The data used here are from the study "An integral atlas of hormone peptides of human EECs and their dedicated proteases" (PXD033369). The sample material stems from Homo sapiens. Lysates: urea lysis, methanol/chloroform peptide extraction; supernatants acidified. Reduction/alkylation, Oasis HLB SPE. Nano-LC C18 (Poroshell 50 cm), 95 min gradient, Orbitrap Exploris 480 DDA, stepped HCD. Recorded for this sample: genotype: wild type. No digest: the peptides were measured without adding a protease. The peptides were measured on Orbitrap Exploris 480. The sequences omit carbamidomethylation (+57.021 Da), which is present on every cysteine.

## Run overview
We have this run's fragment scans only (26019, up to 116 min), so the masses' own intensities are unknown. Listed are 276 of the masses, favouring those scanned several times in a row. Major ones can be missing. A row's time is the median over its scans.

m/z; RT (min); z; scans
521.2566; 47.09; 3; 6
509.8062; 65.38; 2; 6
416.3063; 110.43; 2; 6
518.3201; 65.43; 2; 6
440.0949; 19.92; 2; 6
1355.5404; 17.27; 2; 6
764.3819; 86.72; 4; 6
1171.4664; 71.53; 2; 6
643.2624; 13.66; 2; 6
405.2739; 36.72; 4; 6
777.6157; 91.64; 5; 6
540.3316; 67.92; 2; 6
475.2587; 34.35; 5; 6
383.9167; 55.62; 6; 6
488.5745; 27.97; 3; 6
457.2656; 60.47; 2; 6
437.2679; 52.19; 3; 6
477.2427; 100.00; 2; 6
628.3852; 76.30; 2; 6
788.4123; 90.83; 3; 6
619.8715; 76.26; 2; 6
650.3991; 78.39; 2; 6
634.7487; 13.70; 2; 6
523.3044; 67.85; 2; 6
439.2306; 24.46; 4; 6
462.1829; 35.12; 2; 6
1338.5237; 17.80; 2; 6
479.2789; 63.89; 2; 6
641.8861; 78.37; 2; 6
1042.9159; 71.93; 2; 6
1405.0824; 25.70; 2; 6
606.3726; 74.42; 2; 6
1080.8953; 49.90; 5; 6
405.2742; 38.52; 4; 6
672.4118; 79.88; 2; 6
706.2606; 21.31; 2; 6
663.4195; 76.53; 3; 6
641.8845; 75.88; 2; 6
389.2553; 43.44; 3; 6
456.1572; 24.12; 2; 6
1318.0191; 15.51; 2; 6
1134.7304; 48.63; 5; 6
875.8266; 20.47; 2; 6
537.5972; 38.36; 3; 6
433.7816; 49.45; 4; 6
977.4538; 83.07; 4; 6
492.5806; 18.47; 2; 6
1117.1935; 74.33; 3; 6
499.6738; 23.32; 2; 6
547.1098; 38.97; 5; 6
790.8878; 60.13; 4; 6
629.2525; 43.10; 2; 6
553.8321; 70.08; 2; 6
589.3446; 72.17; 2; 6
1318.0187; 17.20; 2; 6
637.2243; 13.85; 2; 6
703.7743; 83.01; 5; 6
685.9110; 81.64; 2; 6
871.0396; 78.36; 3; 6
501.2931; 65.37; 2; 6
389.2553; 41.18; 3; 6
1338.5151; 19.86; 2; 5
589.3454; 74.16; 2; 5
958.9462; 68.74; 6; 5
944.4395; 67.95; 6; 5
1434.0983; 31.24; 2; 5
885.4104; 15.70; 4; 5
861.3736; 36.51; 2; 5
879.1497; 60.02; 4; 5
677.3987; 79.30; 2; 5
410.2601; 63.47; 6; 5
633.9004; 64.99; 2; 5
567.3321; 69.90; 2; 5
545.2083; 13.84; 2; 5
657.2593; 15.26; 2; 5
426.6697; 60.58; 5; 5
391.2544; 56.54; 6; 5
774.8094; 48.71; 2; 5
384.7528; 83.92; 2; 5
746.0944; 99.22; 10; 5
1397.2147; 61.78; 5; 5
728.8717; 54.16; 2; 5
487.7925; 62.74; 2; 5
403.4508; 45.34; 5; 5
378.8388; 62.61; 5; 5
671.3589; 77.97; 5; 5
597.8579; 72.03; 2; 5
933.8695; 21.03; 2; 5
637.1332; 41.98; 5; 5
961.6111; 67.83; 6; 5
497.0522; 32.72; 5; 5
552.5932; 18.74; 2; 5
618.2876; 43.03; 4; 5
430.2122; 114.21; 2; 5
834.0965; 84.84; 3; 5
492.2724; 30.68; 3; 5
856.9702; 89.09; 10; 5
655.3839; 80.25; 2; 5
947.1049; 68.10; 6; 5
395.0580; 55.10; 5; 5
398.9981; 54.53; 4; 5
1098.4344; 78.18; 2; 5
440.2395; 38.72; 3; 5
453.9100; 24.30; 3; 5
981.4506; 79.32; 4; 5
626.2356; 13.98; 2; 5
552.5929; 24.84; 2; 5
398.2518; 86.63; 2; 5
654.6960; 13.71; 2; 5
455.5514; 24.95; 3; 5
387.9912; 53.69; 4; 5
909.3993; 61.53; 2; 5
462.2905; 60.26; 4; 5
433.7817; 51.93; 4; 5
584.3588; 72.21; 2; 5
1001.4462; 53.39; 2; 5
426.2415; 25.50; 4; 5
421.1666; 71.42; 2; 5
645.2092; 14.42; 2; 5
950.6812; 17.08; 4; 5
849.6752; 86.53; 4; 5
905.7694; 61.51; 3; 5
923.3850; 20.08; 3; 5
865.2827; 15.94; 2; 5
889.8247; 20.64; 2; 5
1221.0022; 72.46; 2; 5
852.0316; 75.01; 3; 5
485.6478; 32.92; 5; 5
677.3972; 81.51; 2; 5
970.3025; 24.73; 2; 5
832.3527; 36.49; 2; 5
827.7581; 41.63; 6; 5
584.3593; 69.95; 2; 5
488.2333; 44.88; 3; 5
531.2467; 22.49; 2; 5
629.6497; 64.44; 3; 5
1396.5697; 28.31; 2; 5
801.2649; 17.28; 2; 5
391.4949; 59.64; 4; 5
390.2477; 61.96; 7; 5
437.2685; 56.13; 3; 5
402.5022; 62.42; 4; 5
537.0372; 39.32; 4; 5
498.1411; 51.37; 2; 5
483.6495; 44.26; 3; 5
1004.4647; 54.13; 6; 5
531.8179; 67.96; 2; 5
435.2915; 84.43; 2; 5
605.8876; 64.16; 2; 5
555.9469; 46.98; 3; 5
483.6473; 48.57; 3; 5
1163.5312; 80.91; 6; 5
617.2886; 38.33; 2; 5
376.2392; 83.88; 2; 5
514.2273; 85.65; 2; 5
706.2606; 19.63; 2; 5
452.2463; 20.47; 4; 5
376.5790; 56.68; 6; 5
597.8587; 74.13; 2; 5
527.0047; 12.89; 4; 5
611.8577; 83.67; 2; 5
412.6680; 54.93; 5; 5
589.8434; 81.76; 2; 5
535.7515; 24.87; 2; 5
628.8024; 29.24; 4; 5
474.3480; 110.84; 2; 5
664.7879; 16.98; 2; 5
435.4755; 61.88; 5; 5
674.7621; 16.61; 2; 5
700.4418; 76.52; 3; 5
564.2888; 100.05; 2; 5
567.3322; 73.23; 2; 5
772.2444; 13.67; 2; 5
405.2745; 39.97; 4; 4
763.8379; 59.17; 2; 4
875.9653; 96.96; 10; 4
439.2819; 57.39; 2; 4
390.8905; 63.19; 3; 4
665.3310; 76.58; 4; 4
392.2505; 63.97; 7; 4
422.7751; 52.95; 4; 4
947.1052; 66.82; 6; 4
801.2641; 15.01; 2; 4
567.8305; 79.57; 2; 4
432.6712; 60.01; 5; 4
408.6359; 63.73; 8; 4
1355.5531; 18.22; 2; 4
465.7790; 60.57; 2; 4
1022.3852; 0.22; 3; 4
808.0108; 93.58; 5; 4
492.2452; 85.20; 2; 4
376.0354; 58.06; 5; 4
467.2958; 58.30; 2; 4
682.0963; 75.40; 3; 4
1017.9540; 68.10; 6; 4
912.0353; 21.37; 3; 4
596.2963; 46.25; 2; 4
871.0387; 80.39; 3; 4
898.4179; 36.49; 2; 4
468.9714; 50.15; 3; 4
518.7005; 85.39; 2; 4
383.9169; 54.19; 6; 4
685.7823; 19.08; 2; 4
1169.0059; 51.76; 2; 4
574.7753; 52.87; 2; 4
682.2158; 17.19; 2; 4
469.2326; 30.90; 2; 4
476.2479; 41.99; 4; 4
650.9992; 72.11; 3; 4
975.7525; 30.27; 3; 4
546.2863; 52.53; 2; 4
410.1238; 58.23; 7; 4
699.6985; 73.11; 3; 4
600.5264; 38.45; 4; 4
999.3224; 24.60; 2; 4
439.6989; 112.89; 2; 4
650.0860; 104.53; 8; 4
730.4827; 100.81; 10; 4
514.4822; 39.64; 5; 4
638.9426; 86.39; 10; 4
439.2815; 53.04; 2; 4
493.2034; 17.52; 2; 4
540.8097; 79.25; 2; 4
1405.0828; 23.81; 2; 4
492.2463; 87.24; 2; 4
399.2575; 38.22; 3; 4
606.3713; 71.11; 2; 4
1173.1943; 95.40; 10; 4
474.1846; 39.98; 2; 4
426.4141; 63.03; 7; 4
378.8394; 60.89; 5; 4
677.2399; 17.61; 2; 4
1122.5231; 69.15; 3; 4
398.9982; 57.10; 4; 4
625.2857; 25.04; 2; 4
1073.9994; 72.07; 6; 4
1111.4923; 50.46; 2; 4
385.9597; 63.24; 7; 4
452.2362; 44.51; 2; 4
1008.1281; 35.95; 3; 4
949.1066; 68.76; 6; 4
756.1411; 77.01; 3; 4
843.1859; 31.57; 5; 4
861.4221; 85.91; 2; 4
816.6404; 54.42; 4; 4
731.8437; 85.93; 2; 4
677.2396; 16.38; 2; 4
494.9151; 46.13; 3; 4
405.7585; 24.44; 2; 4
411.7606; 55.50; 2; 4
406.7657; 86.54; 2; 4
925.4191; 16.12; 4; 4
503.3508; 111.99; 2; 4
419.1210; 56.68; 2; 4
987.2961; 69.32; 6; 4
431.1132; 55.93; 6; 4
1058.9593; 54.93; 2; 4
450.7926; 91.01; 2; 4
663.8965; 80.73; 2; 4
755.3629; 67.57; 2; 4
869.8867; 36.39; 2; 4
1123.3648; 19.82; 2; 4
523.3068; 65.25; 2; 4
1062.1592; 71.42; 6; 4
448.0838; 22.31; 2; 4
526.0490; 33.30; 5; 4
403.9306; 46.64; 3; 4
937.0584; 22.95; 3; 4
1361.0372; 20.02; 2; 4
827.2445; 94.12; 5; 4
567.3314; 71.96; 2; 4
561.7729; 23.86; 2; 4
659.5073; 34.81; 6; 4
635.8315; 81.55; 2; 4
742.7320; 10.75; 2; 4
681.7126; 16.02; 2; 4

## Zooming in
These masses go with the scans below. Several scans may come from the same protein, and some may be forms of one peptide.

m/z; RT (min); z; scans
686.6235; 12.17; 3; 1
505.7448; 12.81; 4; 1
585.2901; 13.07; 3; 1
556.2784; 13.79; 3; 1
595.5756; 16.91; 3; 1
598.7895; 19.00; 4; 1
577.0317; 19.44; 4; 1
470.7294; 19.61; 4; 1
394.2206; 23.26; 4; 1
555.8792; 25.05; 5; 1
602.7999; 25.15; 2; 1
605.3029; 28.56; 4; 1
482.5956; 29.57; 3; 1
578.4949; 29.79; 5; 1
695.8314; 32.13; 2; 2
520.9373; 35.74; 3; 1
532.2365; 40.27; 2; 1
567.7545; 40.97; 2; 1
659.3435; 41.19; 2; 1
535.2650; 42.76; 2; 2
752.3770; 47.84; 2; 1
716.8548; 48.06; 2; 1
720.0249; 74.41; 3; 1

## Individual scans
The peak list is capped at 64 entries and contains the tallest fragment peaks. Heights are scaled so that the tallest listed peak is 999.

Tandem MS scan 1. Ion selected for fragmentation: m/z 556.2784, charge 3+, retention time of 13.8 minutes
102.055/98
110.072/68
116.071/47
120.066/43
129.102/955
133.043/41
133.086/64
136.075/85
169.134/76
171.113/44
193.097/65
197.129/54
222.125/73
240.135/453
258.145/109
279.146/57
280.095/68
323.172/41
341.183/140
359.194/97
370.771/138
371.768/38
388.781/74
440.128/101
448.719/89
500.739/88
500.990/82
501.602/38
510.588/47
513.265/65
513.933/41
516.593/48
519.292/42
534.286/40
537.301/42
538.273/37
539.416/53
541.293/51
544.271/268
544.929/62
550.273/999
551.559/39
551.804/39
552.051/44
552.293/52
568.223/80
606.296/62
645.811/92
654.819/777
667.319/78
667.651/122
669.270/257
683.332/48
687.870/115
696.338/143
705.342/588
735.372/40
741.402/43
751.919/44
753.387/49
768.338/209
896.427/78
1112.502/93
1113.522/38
Sequence: EKTPVSEKVTKCCT
Estimated confidence: very high
Ions assigned:
a1: 102.055
y1: 120.066
immonium C(cam): 133.043
internal PV-CO: 169.134
internal PV: 197.129
b2-H2O: 240.135
b2: 258.145
y2: 280.095
b3-H2O: 341.183
b3: 359.194
y3: 440.128
y7^2: 448.719
y13^3: 513.265
b5-H2O: 537.301
b10-H2O^2: 541.293
precursor-H2O^3: 550.273
y4: 568.223
y10^2: 606.296
y11-H2O^2: 645.811
y11^2: 654.819
y5: 669.270
y12-H2O^2: 696.338
y12^2: 705.342
b7-H2O: 753.387
y6: 768.338
y7: 896.427
y9: 1112.502

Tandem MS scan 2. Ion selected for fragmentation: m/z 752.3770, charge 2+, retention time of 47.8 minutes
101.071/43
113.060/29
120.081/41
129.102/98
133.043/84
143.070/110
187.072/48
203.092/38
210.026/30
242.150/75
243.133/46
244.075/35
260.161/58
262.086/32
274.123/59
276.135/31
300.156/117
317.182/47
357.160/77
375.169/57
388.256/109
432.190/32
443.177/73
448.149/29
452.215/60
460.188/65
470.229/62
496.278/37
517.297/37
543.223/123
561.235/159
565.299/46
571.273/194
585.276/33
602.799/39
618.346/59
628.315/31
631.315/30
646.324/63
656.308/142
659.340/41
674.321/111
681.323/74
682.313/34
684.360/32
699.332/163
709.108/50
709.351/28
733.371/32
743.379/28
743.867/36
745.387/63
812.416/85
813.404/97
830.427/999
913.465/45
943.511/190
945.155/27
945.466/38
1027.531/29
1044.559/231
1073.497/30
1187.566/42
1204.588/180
Sequence: ADICTLPDTEKQI
Estimated confidence: very high
Ions assigned:
immonium Q: 101.071
immonium C(cam): 133.043
b2: 187.072
y2-H2O: 242.150
y2-NH3: 243.133
internal CT-H2O: 244.075
y2: 260.161
internal CT: 262.086
internal IC: 274.123
b3: 300.156
internal ICT-H2O: 357.160
internal ICT: 375.169
y3: 388.256
a4: 432.190
internal PDTE: 443.177
b4: 460.188
y4: 517.297
b5-H2O: 543.223
b5: 561.235
internal PDTEK: 571.273
y10^2: 602.799
y5: 618.346
a6: 646.324
b6-H2O: 656.308
y11^2: 659.340
b6: 674.321
internal PDTEKQ: 699.332
y6: 733.371
y7-H2O: 812.416
y7-NH3: 813.404
y7: 830.427
y8: 943.511
y9-NH3: 1027.531
y9: 1044.559
y10-NH3: 1187.566
y10: 1204.588

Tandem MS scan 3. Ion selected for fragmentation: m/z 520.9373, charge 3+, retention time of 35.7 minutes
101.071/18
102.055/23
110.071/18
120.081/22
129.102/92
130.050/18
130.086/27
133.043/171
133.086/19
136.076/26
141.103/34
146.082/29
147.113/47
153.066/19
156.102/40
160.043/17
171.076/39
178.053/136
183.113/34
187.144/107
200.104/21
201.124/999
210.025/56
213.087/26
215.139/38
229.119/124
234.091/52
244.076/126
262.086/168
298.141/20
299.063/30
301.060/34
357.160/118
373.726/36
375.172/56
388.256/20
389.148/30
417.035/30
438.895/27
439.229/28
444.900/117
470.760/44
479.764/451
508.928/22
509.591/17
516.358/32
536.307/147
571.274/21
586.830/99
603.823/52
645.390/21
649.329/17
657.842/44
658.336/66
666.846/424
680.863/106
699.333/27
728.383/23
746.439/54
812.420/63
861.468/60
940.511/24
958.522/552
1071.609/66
Sequence: DICTLPDTEKQIK
Estimated confidence: very high
Ions assigned:
immonium Q: 101.071
immonium E: 102.055
y1-H2O: 129.102
y1-NH3: 130.086
immonium C(cam): 133.043
y1: 147.113
internal TL-CO: 187.144
a2: 201.124
internal PD: 213.087
internal TL: 215.139
b2: 229.119
internal CT-CO: 234.091
internal CT-H2O: 244.076
internal CT: 262.086
internal ICT-H2O: 357.160
y6^2: 373.726
internal ICT: 375.172
y3: 388.256
b3: 389.148
y11^3: 444.900
y8-H2O^2: 470.760
y8^2: 479.764
y9^2: 536.307
internal PDTEK: 571.274
y10^2: 586.830
y5: 645.390
y11-H2O^2: 657.842
y11-NH3^2: 658.336
y11^2: 666.846
b12-NH3^2: 699.333
y6: 746.439
y7: 861.468
y8-H2O: 940.511
y8: 958.522
y9: 1071.609

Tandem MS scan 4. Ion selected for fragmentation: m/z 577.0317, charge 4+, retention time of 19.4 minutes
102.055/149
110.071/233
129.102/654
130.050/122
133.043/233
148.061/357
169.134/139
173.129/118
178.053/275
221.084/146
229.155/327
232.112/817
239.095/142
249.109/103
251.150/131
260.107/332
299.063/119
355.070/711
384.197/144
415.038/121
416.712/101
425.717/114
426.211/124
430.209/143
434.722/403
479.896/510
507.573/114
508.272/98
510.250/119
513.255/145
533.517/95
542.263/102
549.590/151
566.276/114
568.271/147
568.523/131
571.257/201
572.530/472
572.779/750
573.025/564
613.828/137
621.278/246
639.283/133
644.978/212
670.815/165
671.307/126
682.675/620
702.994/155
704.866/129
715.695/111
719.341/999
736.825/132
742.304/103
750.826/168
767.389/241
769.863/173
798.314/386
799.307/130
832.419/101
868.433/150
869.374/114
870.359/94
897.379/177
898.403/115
Sequence: CVLHEKTPVSEKVTKCCTE
Estimated confidence: very high
Ions assigned:
immonium E: 102.055
immonium H: 110.071
y1-H2O: 130.050
a1: 133.043
y1: 148.061
a2: 232.112
y2: 249.109
internal LH: 251.150
b2: 260.107
b6^2: 384.197
b7-H2O^2: 425.717
b7-NH3^2: 426.211
b7^2: 434.722
y12^3: 479.896
b4: 510.250
precursor-H2O^4: 572.530
precursor-NH3^4: 572.779
precursor-NH3^4 iso1: 573.025
y10^2: 621.278
y16^3: 644.978
y11^2: 670.815
y17^3: 682.675
b12^2: 704.866
y18^3: 715.695
y12^2: 719.341
b6: 767.389
y13^2: 769.863
y6: 798.314
b7: 868.433
y7: 897.379

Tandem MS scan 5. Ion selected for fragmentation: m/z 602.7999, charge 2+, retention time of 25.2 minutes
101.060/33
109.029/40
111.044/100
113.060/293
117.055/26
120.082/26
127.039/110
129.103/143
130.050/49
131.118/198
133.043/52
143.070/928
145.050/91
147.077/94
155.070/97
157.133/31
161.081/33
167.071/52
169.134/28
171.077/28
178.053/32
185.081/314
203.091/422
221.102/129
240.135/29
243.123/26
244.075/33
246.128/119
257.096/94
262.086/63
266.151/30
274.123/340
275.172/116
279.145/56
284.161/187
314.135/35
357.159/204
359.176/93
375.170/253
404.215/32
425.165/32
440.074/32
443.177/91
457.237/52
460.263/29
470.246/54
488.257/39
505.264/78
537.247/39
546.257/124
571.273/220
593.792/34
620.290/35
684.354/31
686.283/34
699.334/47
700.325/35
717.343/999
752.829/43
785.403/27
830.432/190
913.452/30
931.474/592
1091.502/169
Sequence: ICTLPDTEKQ
Estimated confidence: very high
Ions assigned:
y1-NH3: 130.050
immonium C(cam): 133.043
y1: 147.077
internal CT-H2O: 244.075
a2: 246.128
internal CT: 262.086
b2: 274.123
y2: 275.172
internal PDT: 314.135
b3-H2O: 357.159
y6^2: 359.176
b3: 375.170
y3: 404.215
internal PDTE: 443.177
y8-H2O^2: 457.237
a4: 460.263
b4-H2O: 470.246
b4: 488.257
y4: 505.264
y9-H2O^2: 537.247
y9^2: 546.257
internal PDTEK: 571.273
precursor-H2O^2: 593.792
y5: 620.290
y6-H2O: 699.334
y6: 717.343
y7: 830.432
y8: 931.474
y9: 1091.502

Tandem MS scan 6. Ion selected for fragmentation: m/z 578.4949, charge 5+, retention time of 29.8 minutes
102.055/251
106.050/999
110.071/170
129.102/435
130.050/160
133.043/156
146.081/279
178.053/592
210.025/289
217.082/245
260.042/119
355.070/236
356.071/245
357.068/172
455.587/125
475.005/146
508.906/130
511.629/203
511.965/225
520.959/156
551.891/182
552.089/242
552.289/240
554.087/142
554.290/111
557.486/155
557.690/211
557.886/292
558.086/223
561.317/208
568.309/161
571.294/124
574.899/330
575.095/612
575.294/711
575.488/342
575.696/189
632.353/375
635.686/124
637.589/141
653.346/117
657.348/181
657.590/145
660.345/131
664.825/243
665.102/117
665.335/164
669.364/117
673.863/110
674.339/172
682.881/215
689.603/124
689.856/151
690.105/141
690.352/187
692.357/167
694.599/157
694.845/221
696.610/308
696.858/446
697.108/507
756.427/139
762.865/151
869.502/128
Sequence: LNRLCVLHEKTPVSEKVTKCCTES
Estimated confidence: high
Ions assigned:
immonium E: 102.055
y1: 106.050
immonium H: 110.071
immonium C(cam): 133.043
y2-H2O: 217.082
b11^3: 455.587
y13^3: 508.906
b13^3: 520.959
b9^2: 568.309
precursor-H2O^5: 574.899
precursor-NH3^5: 575.095
precursor-NH3^5 iso1: 575.294
b10^2: 632.353
b16^3: 635.686
b5: 657.348
b11-H2O^2: 673.863
b11^2: 682.881
b6: 756.427
y13^2: 762.865
b7: 869.502

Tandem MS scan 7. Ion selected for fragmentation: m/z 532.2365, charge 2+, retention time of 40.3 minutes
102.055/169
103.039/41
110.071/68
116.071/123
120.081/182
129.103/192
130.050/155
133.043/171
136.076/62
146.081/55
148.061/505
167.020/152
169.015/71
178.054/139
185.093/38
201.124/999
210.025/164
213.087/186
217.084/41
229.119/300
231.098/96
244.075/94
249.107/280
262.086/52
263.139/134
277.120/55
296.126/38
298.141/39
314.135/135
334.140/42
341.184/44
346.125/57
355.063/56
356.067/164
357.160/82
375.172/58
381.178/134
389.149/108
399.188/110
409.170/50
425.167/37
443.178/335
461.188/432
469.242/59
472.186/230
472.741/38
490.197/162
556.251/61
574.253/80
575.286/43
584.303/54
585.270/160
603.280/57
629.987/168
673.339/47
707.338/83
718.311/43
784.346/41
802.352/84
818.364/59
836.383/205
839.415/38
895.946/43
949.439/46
Relative to scan 3, the neutral mass is about 497.33 Da lighter. Recurring here: that scan's b2 and b3. Shifted by that mass: scan 3's y5 to 148.061 (y1 here), y6 to 249.107 (y2 here), y8 to 461.188 (y4 here).
Sequence: DICTLPDTE
Estimated confidence: very high
Ions assigned:
immonium E: 102.055
y1-H2O: 130.050
immonium C(cam): 133.043
y1: 148.061
internal PD-CO: 185.093
a2: 201.124
internal PD: 213.087
internal DT: 217.084
b2: 229.119
y2-H2O: 231.098
internal CT-H2O: 244.075
y2: 249.107
internal CT: 262.086
internal PDT-H2O: 296.126
internal PDT: 314.135
y3-H2O: 346.125
internal ICT-H2O: 357.160
internal ICT: 375.172
b3: 389.149
y4-H2O: 443.178
y4: 461.188
b4-H2O: 472.186
b4: 490.197
a5: 575.286
b5-H2O: 585.270
b5: 603.280

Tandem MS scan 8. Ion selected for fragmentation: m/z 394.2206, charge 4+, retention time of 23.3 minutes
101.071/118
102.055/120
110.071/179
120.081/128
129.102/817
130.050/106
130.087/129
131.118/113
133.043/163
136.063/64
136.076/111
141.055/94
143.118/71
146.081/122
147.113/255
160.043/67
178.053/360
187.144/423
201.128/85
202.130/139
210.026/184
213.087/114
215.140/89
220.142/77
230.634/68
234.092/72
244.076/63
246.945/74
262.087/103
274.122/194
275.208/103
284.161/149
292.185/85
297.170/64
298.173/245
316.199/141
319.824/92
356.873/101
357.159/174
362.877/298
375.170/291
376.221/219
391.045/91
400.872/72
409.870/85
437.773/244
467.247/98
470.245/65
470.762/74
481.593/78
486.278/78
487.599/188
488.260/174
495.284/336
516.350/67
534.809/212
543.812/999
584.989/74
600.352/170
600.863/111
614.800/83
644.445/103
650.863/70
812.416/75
Against scan 5, the neutral mass is about 369.27 Da heavier. The peaks in common include scan 5's b2, b3 and b4. Moved by the same mass, divided by the ion's charge: scan 5's y1 to 516.350 (y4 here), y2 to 644.445 (y5 here), y6^2 to 543.812 (y9^2 here).
Sequence: ICTLPDTEKQIKK
Estimated confidence: very high
Ions assigned:
immonium Q: 101.071
immonium E: 102.055
y1-H2O: 129.102
y1-NH3: 130.087
immonium C(cam): 133.043
y1: 147.113
internal TL-CO: 187.144
internal PD: 213.087
internal TL: 215.140
internal CT-CO: 234.092
internal CT-H2O: 244.076
internal CT: 262.087
b2: 274.122
y2: 275.208
y7^3: 292.185
b3-H2O: 357.159
y9^3: 362.877
b3: 375.170
y7^2: 437.773
b4-H2O: 470.245
y8-H2O^2: 486.278
y12^3: 487.599
b4: 488.260
y8^2: 495.284
y4: 516.350
y9-H2O^2: 534.809
y9^2: 543.812
y10^2: 600.352
y5: 644.445

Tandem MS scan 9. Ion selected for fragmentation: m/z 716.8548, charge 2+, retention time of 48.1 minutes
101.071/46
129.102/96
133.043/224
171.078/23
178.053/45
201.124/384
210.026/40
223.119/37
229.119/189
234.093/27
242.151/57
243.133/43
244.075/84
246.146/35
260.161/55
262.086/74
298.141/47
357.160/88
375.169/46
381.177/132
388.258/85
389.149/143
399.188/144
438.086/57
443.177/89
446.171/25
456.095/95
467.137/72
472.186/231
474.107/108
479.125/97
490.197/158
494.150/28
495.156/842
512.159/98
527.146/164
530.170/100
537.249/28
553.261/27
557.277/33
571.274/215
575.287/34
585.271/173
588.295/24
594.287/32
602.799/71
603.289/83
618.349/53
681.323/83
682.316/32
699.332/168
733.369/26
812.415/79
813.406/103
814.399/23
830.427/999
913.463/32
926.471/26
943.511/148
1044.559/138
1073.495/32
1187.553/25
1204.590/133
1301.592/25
Compared with scan 2, the neutral mass is about 71.04 Da lighter. The peaks in common include that scan's y3, y5, y6, y7, y8, y9, y10 and y10^2. Shifted by that mass: scan 2's b3 to 229.119 (b2 here), b4 to 389.149 (b3 here), b5 to 490.197 (b4 here).
Sequence: DICTLPDTEKQI
Estimated confidence: very high
Ions assigned:
immonium Q: 101.071
immonium C(cam): 133.043
a2: 201.124
b2: 229.119
internal CT-CO: 234.093
y2-H2O: 242.151
y2-NH3: 243.133
internal CT-H2O: 244.075
y2: 260.161
internal CT: 262.086
internal ICT-H2O: 357.160
internal ICT: 375.169
y3: 388.258
b3: 389.149
internal PDTE: 443.177
b4-H2O: 472.186
b4: 490.197
internal PDTEK: 571.274
b5-H2O: 585.271
y10-NH3^2: 594.287
y10^2: 602.799
y5: 618.349
internal PDTEKQ: 699.332
y6: 733.369
y7-H2O: 812.415
y7-NH3: 813.406
y7: 830.427
y8: 943.511
y9: 1044.559
y10-NH3: 1187.553
y10: 1204.590

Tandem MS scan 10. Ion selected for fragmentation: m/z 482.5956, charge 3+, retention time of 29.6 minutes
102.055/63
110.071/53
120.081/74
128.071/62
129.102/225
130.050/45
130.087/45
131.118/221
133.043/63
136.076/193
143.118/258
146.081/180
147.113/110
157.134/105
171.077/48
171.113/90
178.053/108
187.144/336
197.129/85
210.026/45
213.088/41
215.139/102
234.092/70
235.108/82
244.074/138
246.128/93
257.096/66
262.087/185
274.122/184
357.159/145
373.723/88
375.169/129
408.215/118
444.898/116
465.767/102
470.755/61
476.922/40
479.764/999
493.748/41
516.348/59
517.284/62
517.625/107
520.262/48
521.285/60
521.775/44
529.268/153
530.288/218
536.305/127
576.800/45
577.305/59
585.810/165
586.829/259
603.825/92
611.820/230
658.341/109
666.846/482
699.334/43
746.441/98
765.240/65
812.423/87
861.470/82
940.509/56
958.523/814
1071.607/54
Against scan 3, this peptide measures about 115.03 Da lighter. Recurring here: scan 3's y7, y8, y8^2, y9, y9^2, y10^2, y11^2 and y11^3. Moved by the same mass: that scan's b3 to 274.122 (b2 here).
Sequence: ICTLPDTEKQIK
Estimated confidence: very high
Ions assigned:
immonium E: 102.055
y1-H2O: 129.102
y1-NH3: 130.087
immonium C(cam): 133.043
y1: 147.113
internal TL-CO: 187.144
internal TL-H2O: 197.129
internal PD: 213.088
internal TL: 215.139
internal CT-CO: 234.092
internal CT-H2O: 244.074
a2: 246.128
internal CT: 262.087
b2: 274.122
b3-H2O: 357.159
y6^2: 373.723
b3: 375.169
y11^3: 444.898
y8-H2O^2: 470.755
precursor-NH3^3: 476.922
y8^2: 479.764
y4: 516.348
y9^2: 536.305
y10^2: 586.829
y11^2: 666.846
internal PDTEKQ: 699.334
y6: 746.441
y7: 861.470
y8-H2O: 940.509
y8: 958.523
y9: 1071.607

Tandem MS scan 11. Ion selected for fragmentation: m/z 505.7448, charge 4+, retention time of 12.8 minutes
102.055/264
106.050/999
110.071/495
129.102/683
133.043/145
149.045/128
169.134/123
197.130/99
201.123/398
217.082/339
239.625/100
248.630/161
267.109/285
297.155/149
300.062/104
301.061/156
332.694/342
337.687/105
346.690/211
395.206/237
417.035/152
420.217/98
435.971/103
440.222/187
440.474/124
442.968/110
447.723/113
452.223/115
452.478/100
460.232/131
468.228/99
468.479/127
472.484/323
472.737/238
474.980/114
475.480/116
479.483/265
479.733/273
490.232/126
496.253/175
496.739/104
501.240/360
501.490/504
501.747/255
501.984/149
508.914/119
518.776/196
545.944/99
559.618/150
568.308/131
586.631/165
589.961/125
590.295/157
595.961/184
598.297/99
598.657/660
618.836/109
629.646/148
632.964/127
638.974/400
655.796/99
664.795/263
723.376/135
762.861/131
Against scan 6, this peptide measures about 868.49 Da lighter. Shared peaks include that scan's y1 and y13^2. Moved by the same mass, divided by the ion's charge: scan 6's b11^2 to 248.630 (b4^2 here).
Sequence: HEKTPVSEKVTKCCTES
Estimated confidence: very high
Ions assigned:
immonium E: 102.055
y1: 106.050
immonium H: 110.071
immonium C(cam): 133.043
internal PV-CO: 169.134
internal PV: 197.130
internal VT: 201.123
y2-H2O: 217.082
b4-H2O^2: 239.625
b4^2: 248.630
b2: 267.109
b5^2: 297.155
b6-H2O^2: 337.687
b6^2: 346.690
b3: 395.206
b4: 496.253
precursor-H2O^4: 501.240
precursor-NH3^4: 501.490
b9^2: 518.776
b10^2: 568.308
b15^3: 595.961
b11^2: 618.836
b16^3: 638.974
y11-H2O^2: 655.796
y11^2: 664.795
y13^2: 762.861

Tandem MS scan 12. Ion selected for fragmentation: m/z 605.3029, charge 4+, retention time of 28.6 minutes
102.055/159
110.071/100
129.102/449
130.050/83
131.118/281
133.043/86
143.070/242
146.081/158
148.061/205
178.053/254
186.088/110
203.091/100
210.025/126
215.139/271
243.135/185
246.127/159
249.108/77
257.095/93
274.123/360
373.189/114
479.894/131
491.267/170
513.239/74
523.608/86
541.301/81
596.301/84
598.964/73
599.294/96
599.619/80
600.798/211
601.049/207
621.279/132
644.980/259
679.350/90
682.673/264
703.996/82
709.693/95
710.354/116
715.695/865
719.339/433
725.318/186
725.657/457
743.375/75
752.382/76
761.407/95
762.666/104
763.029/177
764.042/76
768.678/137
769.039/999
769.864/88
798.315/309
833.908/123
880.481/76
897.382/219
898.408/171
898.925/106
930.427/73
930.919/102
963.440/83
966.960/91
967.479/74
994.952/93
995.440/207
Relative to scan 4, this peptide measures about 113.08 Da heavier. Recurring here: that scan's y7, y10^2, y12^2, y12^3, y13^2, y16^3, y17^3 and y18^3. Moved by the same mass, divided by the ion's charge: that scan's b2 to 373.189 (b3 here), b6 to 880.481 (b7 here), b7^2 to 491.267 (b8^2 here), b12^2 to 761.407 (b13^2 here).
Sequence: LCVLHEKTPVSEKVTKCCTE
Estimated confidence: very high
Ions assigned:
immonium E: 102.055
immonium H: 110.071
y1-H2O: 130.050
immonium C(cam): 133.043
y1: 148.061
a2: 246.127
y2: 249.108
b2: 274.123
b3: 373.189
y12^3: 479.894
b8^2: 491.267
y8^2: 513.239
internal PVSEK: 541.301
y15^3: 599.294
precursor-H2O^4: 600.798
precursor-NH3^4: 601.049
y10^2: 621.279
y16^3: 644.980
y17^3: 682.673
y18^3: 715.695
y12^2: 719.339
b6: 752.382
b13^2: 761.407
y19^3: 769.039
y13^2: 769.864
y6: 798.315
y14^2: 833.908
b7: 880.481
y7: 897.382
y16^2: 966.960

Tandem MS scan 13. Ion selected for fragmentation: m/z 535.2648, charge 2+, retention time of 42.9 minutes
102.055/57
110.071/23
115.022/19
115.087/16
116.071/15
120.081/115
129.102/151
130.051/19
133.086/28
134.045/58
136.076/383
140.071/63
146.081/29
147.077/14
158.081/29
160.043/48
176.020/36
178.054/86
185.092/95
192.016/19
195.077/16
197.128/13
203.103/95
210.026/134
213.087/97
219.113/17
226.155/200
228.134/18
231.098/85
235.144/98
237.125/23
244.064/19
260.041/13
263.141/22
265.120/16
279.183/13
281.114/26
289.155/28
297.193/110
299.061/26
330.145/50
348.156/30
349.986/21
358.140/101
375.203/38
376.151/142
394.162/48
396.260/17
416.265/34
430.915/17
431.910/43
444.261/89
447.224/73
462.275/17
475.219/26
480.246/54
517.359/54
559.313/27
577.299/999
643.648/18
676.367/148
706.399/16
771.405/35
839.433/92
Sequence: ETYVPKAFD
Estimated confidence: very high
Ions assigned:
a1: 102.055
immonium F: 120.081
y1: 134.045
immonium Y: 136.076
internal VP: 197.128
a2: 203.103
b2-H2O: 213.087
internal AF: 219.113
internal PK: 226.155
b2: 231.098
internal YV-CO: 235.144
internal TY-CO: 237.125
internal YV: 263.141
internal TY: 265.120
y2: 281.114
y5^2: 289.155
internal PKA: 297.193
b3-H2O: 376.151
b3: 394.162
internal VPKA: 396.260
internal PKAF: 444.261
b4-H2O: 475.219
y4: 480.246
y5: 577.299
y6: 676.367
b7-H2O: 771.405
y7: 839.433

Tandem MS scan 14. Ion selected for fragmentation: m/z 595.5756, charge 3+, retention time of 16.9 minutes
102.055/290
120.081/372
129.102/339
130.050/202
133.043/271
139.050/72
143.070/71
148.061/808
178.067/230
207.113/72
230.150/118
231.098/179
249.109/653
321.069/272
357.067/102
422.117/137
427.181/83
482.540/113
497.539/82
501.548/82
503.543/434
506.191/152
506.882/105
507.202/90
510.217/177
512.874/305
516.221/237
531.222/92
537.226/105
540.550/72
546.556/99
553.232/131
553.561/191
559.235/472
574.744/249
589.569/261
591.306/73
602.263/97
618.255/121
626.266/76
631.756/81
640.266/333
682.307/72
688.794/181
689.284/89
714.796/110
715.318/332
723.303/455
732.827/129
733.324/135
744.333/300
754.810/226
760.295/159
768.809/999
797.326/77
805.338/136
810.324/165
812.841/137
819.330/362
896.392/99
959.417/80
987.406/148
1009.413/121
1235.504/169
Sequence: CCTKPESERMPCTE
Estimated confidence: very high
Ions assigned:
immonium E: 102.055
y1-H2O: 130.050
a1: 133.043
y1: 148.061
internal TK: 230.150
y2-H2O: 231.098
y2: 249.109
b2: 321.069
b3: 422.117
y4: 506.191
b9^2: 574.744
precursor-H2O^3: 589.569
y10^2: 618.255
b10-NH3^2: 631.756
b10^2: 640.266
y11^2: 682.307
b11^2: 688.794
y12^2: 732.827
y12^2 iso1: 733.324
b12-NH3^2: 760.295
b12^2: 768.809
b13-H2O^2: 810.324
y13^2: 812.841
b13^2: 819.330
y8: 1009.413
y10: 1235.504

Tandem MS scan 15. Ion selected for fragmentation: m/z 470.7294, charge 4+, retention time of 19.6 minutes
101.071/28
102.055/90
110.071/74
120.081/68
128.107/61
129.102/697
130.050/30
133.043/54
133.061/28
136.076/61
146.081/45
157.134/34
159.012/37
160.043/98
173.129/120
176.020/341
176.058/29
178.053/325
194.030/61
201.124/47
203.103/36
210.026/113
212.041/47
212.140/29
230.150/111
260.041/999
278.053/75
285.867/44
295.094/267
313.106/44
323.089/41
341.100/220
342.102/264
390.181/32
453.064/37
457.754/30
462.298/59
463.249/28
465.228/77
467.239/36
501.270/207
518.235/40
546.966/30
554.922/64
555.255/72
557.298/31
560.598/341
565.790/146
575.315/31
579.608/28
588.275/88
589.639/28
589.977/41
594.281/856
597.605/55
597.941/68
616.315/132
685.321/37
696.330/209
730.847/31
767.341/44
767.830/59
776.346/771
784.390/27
Sequence: VTKCCTESLVNRRPC
Estimated confidence: very high
Ions assigned:
immonium E: 102.055
immonium C(cam): 133.043
a2: 173.129
b2: 201.124
internal TKC: 390.181
y7^2: 457.754
y8^2: 501.270
y13^3: 560.598
y9^2: 565.790
y14^3: 594.281
y10^2: 616.315
y5-NH3: 685.321
y11^2: 696.330
y12-H2O^2: 767.341
y12-NH3^2: 767.830
y12^2: 776.346
y6-NH3: 784.390

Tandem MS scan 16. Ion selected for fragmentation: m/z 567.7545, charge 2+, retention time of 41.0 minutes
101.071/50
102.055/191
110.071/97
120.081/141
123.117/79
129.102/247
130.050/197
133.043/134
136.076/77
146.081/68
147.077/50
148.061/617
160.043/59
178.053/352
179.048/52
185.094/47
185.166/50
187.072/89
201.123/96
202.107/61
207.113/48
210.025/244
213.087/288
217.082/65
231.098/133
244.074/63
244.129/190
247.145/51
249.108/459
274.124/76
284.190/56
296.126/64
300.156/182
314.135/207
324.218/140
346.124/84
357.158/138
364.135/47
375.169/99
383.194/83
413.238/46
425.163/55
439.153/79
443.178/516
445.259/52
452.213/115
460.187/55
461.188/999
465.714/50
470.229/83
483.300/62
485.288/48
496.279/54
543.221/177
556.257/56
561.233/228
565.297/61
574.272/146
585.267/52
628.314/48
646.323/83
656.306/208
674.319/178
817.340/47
Compared with scan 7, the neutral mass is about 71.04 Da heavier. The peaks in common include scan 7's y1, y2 and y4. Moved by the same mass: scan 7's b2 to 300.156 (b3 here), b3 to 460.187 (b4 here), b4 to 561.233 (b5 here), b5 to 674.319 (b6 here).
Sequence: ADICTLPDTE
Estimated confidence: very high
Ions assigned:
immonium E: 102.055
y1-H2O: 130.050
immonium C(cam): 133.043
y1: 148.061
internal PD-CO: 185.094
b2: 187.072
internal PD: 213.087
internal DT: 217.082
y2-H2O: 231.098
y2: 249.108
internal IC: 274.124
internal PDT-H2O: 296.126
b3: 300.156
internal PDT: 314.135
y3-H2O: 346.124
internal ICT-H2O: 357.158
y3: 364.135
internal ICT: 375.169
y4-H2O: 443.178
b4: 460.187
y4: 461.188
b5-H2O: 543.221
y5-H2O: 556.257
b5: 561.233
y5: 574.272
a6: 646.323
b6-H2O: 656.306
b6: 674.319
y7-H2O: 817.340

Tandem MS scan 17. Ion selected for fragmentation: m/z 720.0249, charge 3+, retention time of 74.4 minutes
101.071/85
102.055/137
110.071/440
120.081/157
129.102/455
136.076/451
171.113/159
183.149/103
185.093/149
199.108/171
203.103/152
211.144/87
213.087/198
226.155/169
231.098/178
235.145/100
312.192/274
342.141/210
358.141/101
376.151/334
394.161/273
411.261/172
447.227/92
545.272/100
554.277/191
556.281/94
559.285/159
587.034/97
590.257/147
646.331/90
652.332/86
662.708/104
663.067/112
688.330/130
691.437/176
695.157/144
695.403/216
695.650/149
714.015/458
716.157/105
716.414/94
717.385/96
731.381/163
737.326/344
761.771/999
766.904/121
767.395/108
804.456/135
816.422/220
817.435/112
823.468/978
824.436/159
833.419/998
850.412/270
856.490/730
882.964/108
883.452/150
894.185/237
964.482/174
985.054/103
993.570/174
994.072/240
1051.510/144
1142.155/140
Compared with scan 13, this peptide measures about 1088.54 Da heavier. Shared peaks include scan 13's b2 and b3. Moved by the same mass, divided by the ion's charge: scan 13's y5^2 to 833.419 (y14^2 here).
Sequence: ETYVPKAFDEKLFTFHAD
Estimated confidence: high
Ions assigned:
a1: 102.055
immonium H: 110.071
immonium F: 120.081
immonium Y: 136.076
a2: 203.103
b2-H2O: 213.087
b2: 231.098
y3: 342.141
b3-H2O: 376.151
b3: 394.161
y9-H2O^2: 545.272
y9^2: 554.277
internal PKAFD: 559.285
y5: 590.257
internal PKAFDE: 688.330
precursor-H2O^3: 714.015
y6: 737.326
y14^2: 833.419
y7: 850.412
y16^2: 964.482
b9: 1051.510

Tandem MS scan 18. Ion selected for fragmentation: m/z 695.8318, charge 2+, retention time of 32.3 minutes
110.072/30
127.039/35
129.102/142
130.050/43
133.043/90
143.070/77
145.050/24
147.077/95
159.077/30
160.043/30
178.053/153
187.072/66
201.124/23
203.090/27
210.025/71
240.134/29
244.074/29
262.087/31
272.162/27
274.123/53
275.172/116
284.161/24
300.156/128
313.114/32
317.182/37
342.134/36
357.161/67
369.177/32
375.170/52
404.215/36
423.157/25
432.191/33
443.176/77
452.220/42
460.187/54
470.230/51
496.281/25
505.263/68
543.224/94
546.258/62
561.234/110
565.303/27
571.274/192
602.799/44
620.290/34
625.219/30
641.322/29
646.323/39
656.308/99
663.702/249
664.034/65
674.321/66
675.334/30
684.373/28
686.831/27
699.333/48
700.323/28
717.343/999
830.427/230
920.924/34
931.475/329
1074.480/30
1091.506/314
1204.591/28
Relative to scan 2, the neutral mass is about 113.09 Da lighter. Recurring here: scan 2's b2, b3, b4, b5 and b6. Moved by the same mass: scan 2's y3 to 275.172 (y2 here), y4 to 404.215 (y3 here), y5 to 505.263 (y4 here), y6 to 620.290 (y5 here), y7 to 717.343 (y6 here).
Sequence: ADICTLPDTEKQ
Estimated confidence: very high
Ions assigned:
y1-NH3: 130.050
immonium C(cam): 133.043
y1: 147.077
a2: 159.077
b2: 187.072
internal CT-H2O: 244.074
internal CT: 262.087
a3: 272.162
internal IC: 274.123
y2: 275.172
b3: 300.156
internal ICT-H2O: 357.161
internal ICT: 375.170
y3: 404.215
a4: 432.191
internal PDTE: 443.176
b4: 460.187
y4: 505.263
b5-H2O: 543.224
y9^2: 546.258
b5: 561.234
internal PDTEK: 571.274
y10^2: 602.799
y5: 620.290
a6: 646.323
b6-H2O: 656.308
b6: 674.321
precursor-H2O^2: 686.831
y6-H2O: 699.333
y6-NH3: 700.323
y6: 717.343
y7: 830.427
y8: 931.475
y9-NH3: 1074.480
y9: 1091.506
y10: 1204.591

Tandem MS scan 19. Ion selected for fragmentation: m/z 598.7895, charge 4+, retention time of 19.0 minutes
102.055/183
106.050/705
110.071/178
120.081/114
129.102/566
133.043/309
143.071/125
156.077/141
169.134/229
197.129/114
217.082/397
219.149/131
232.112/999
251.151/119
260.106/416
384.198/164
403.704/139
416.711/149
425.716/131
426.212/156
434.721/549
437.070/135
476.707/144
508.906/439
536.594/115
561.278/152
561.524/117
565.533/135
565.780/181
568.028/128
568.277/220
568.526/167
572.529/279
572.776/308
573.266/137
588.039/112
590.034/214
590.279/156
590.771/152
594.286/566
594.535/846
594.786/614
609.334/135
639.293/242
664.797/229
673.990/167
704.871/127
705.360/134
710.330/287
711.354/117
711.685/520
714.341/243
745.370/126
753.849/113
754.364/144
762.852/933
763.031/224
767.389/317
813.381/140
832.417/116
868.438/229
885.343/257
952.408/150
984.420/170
Relative to scan 4, this peptide measures about 87.03 Da heavier. The peaks in common include scan 4's b2, b6, b6^2, b7, b7^2 and b12^2. Moved by the same mass, divided by the ion's charge: scan 4's y6 to 885.343 (y7 here), y7 to 984.420 (y8 here), y10^2 to 664.797 (y11^2 here), y12^2 to 762.852 (y13^2 here), y12^3 to 508.906 (y13^3 here).
Sequence: CVLHEKTPVSEKVTKCCTES
Estimated confidence: very high
Ions assigned:
immonium E: 102.055
y1: 106.050
immonium H: 110.071
a1: 133.043
internal PV-CO: 169.134
internal PV: 197.129
y2-H2O: 217.082
a2: 232.112
internal LH: 251.151
b2: 260.106
b6^2: 384.198
b7-H2O^2: 425.716
b7-NH3^2: 426.212
b7^2: 434.721
y13^3: 508.906
precursor-H2O^4: 594.286
precursor-NH3^4: 594.535
precursor-NH3^4 iso1: 594.786
b5: 639.293
y11^2: 664.797
y17^3: 673.990
b12^2: 704.871
y18^3: 711.685
y13-H2O^2: 753.849
y13^2: 762.852
b19^3: 763.031
b6: 767.389
y14^2: 813.381
b7: 868.438
y7: 885.343
y8: 984.420

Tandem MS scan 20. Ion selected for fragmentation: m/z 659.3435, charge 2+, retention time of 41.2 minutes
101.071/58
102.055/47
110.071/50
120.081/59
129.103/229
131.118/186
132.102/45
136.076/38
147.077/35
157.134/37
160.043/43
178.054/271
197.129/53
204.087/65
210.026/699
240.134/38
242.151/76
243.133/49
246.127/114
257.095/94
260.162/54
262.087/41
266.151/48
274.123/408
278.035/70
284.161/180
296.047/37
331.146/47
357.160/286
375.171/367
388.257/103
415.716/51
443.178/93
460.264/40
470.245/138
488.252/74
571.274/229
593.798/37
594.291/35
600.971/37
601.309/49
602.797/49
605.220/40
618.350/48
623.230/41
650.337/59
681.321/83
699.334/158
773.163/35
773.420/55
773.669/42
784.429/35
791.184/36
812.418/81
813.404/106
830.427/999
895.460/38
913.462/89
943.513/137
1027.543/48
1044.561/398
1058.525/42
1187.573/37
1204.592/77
Compared with scan 5, the neutral mass is about 113.09 Da heavier. Recurring here: that scan's b2, b3 and b4. Moved by the same mass, divided by the ion's charge: that scan's y1 to 260.162 (y2 here), y2 to 388.257 (y3 here), y4 to 618.350 (y5 here), y6 to 830.427 (y7 here), y6^2 to 415.716 (y7^2 here).
Sequence: ICTLPDTEKQI
Estimated confidence: very high
Ions assigned:
immonium Q: 101.071
immonium E: 102.055
y1: 132.102
y2-H2O: 242.151
y2-NH3: 243.133
a2: 246.127
y2: 260.162
internal CT: 262.087
b2: 274.123
b3-H2O: 357.160
b3: 375.171
y3: 388.257
y7^2: 415.716
internal PDTE: 443.178
a4: 460.264
b4-H2O: 470.245
b4: 488.252
internal PDTEK: 571.274
b10^2: 593.798
y10-NH3^2: 594.291
y10^2: 602.797
y5: 618.350
precursor-H2O^2: 650.337
internal PDTEKQ: 699.334
y7-H2O: 812.418
y7-NH3: 813.404
y7: 830.427
y8: 943.513
y9-NH3: 1027.543
y9: 1044.561
b9: 1058.525
y10-NH3: 1187.573
y10: 1204.592

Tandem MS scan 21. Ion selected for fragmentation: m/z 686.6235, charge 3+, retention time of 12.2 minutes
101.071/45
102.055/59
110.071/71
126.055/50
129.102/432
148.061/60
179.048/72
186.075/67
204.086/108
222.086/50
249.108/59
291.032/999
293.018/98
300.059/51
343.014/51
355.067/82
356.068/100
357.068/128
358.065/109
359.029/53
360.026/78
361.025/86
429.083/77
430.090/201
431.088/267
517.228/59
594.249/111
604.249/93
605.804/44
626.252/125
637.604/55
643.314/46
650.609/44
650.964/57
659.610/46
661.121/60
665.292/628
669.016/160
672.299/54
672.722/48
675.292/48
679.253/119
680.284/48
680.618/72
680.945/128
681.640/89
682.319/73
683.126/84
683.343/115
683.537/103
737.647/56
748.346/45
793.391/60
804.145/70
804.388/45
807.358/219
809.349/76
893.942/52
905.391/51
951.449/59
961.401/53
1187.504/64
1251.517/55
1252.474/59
Relative to scan 14, this peptide measures about 273.14 Da heavier. The peaks in common include that scan's y1 and y2. Shifted by that mass, divided by the ion's charge: that scan's b12^2 to 905.391 (b14^2 here).
Sequence: TRCCTKPESERM[+15.9949]PCTE
Estimated confidence: high
Ions assigned:
immonium E: 102.055
y1: 148.061
y2: 249.108
b8^2: 517.228
y10-CH4SO^2: 594.249
y10^2: 626.252
precursor-CH4SO^3: 665.292
b5: 679.253
precursor-H2O^3: 680.618
precursor-NH3^3: 680.945
b6: 807.358
b14^2: 905.391
y8-CH4SO: 961.401
y10-CH4SO: 1187.504
y10: 1251.517

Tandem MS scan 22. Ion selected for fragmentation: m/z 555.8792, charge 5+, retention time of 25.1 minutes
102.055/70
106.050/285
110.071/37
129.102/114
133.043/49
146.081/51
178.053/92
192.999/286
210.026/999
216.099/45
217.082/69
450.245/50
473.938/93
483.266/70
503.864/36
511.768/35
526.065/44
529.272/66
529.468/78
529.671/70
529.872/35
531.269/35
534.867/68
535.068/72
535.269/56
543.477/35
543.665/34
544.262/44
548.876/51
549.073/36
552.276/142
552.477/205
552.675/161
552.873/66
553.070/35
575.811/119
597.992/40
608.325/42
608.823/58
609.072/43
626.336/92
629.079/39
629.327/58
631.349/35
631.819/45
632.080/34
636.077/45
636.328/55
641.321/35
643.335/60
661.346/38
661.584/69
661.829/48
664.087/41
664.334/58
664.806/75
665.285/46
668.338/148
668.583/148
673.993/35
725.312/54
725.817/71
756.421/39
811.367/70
Against scan 6, this peptide measures about 113.08 Da lighter. Recurring here: scan 6's y1. Shifted by that mass, divided by the ion's charge: that scan's b5 to 544.262 (b4 here), b6 to 643.335 (b5 here), b7 to 756.421 (b6 here), b9^2 to 511.768 (b8^2 here), b10^2 to 575.811 (b9^2 here).
Sequence: NRLCVLHEKTPVSEKVTKCCTES
Estimated confidence: high
Ions assigned:
immonium E: 102.055
y1: 106.050
immonium H: 110.071
immonium C(cam): 133.043
y2-H2O: 217.082
b11^3: 450.245
b12^3: 483.266
b8^2: 511.768
b4: 544.262
precursor-H2O^5: 552.276
precursor-NH3^5: 552.477
precursor-NH3^5 iso1: 552.675
precursor-NH3^5 iso2: 552.873
precursor-NH3^5 iso3: 553.070
b9^2: 575.811
b15^3: 597.992
b10^2: 626.336
b5: 643.335
y11^2: 664.806
y17^3: 673.993
b6: 756.421

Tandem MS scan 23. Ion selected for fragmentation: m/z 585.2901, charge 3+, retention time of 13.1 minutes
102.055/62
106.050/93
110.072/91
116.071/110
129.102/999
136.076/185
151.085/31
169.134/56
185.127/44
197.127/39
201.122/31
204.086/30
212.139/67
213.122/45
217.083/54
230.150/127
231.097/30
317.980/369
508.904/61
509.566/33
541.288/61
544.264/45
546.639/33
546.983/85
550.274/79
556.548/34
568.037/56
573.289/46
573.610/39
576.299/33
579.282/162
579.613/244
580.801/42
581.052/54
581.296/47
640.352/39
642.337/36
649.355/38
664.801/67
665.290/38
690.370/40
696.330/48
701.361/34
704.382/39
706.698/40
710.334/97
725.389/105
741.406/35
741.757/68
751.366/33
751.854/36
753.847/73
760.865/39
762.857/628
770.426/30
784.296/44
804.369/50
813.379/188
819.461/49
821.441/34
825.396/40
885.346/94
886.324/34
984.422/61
Against scan 11, this peptide measures about 266.10 Da lighter. Recurring here: that scan's y1, y11^2 and y13^2. Shifted by that mass: that scan's b4 to 230.150 (b2 here).
Sequence: KTPVSEKVTKCCTES
Estimated confidence: very high
Ions assigned:
immonium E: 102.055
y1: 106.050
b2-H2O: 212.139
b2-NH3: 213.122
y2-H2O: 217.083
b2: 230.150
y13^3: 508.904
precursor-H2O^3: 579.282
precursor-NH3^3: 579.613
y11^2: 664.801
y13-H2O^2: 753.847
y13^2: 762.857
y6: 784.296
y14-H2O^2: 804.369
y14^2: 813.379
y7: 885.346
y8: 984.422

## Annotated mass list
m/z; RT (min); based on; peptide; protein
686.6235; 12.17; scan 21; TRCCTKPESERM[+15.9949]PCTE; ALB of Bos taurus, a contaminant
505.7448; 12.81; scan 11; HEKTPVSEKVTKCCTES; ALB of Bos taurus, a contaminant
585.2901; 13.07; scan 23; KTPVSEKVTKCCTES; ALB of Bos taurus, a contaminant
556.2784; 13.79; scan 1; EKTPVSEKVTKCCT; ALB of Bos taurus, a contaminant
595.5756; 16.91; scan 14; CCTKPESERMPCTE; ALB of Bos taurus, a contaminant
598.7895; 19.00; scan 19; CVLHEKTPVSEKVTKCCTES; ALB of Bos taurus, a contaminant
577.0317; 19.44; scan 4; CVLHEKTPVSEKVTKCCTE; ALB of Bos taurus, a contaminant
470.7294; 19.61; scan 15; VTKCCTESLVNRRPC; ALB of Bos taurus, a contaminant
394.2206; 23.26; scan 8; ICTLPDTEKQIKK; ALB of Bos taurus, a contaminant
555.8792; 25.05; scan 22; NRLCVLHEKTPVSEKVTKCCTES; ALB of Bos taurus, a contaminant
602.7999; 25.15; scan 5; ICTLPDTEKQ; ALB of Bos taurus, a contaminant
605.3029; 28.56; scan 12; LCVLHEKTPVSEKVTKCCTE; ALB of Bos taurus, a contaminant
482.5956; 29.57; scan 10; ICTLPDTEKQIK; ALB of Bos taurus, a contaminant
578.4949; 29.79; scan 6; LNRLCVLHEKTPVSEKVTKCCTES; ALB of Bos taurus, a contaminant
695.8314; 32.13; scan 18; ADICTLPDTEKQ; ALB of Bos taurus, a contaminant
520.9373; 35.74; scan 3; DICTLPDTEKQIK; ALB of Bos taurus, a contaminant
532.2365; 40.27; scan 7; DICTLPDTE; ALB of Bos taurus, a contaminant
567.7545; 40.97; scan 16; ADICTLPDTE; ALB of Bos taurus, a contaminant
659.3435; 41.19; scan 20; ICTLPDTEKQI; ALB of Bos taurus, a contaminant
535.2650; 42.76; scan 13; ETYVPKAFD; ALB of Bos taurus, a contaminant
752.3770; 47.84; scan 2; ADICTLPDTEKQI; ALB of Bos taurus, a contaminant
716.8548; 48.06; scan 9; DICTLPDTEKQI; ALB of Bos taurus, a contaminant
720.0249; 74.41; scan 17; ETYVPKAFDEKLFTFHAD; ALB of Bos taurus, a contaminant

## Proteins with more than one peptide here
- Scans 1, 2, 3, 4, 5, 6, 7, 8, 9, 10, 11, 12, 13, 14, 15, 16, 17, 18, 19, 20, 21, 22 and 23: 23 peptides of Albumin (ALB, P02769, Bos taurus), a common contaminant. These scans cover residues 458-473, 480-510 and 518-548 of its 607 residues.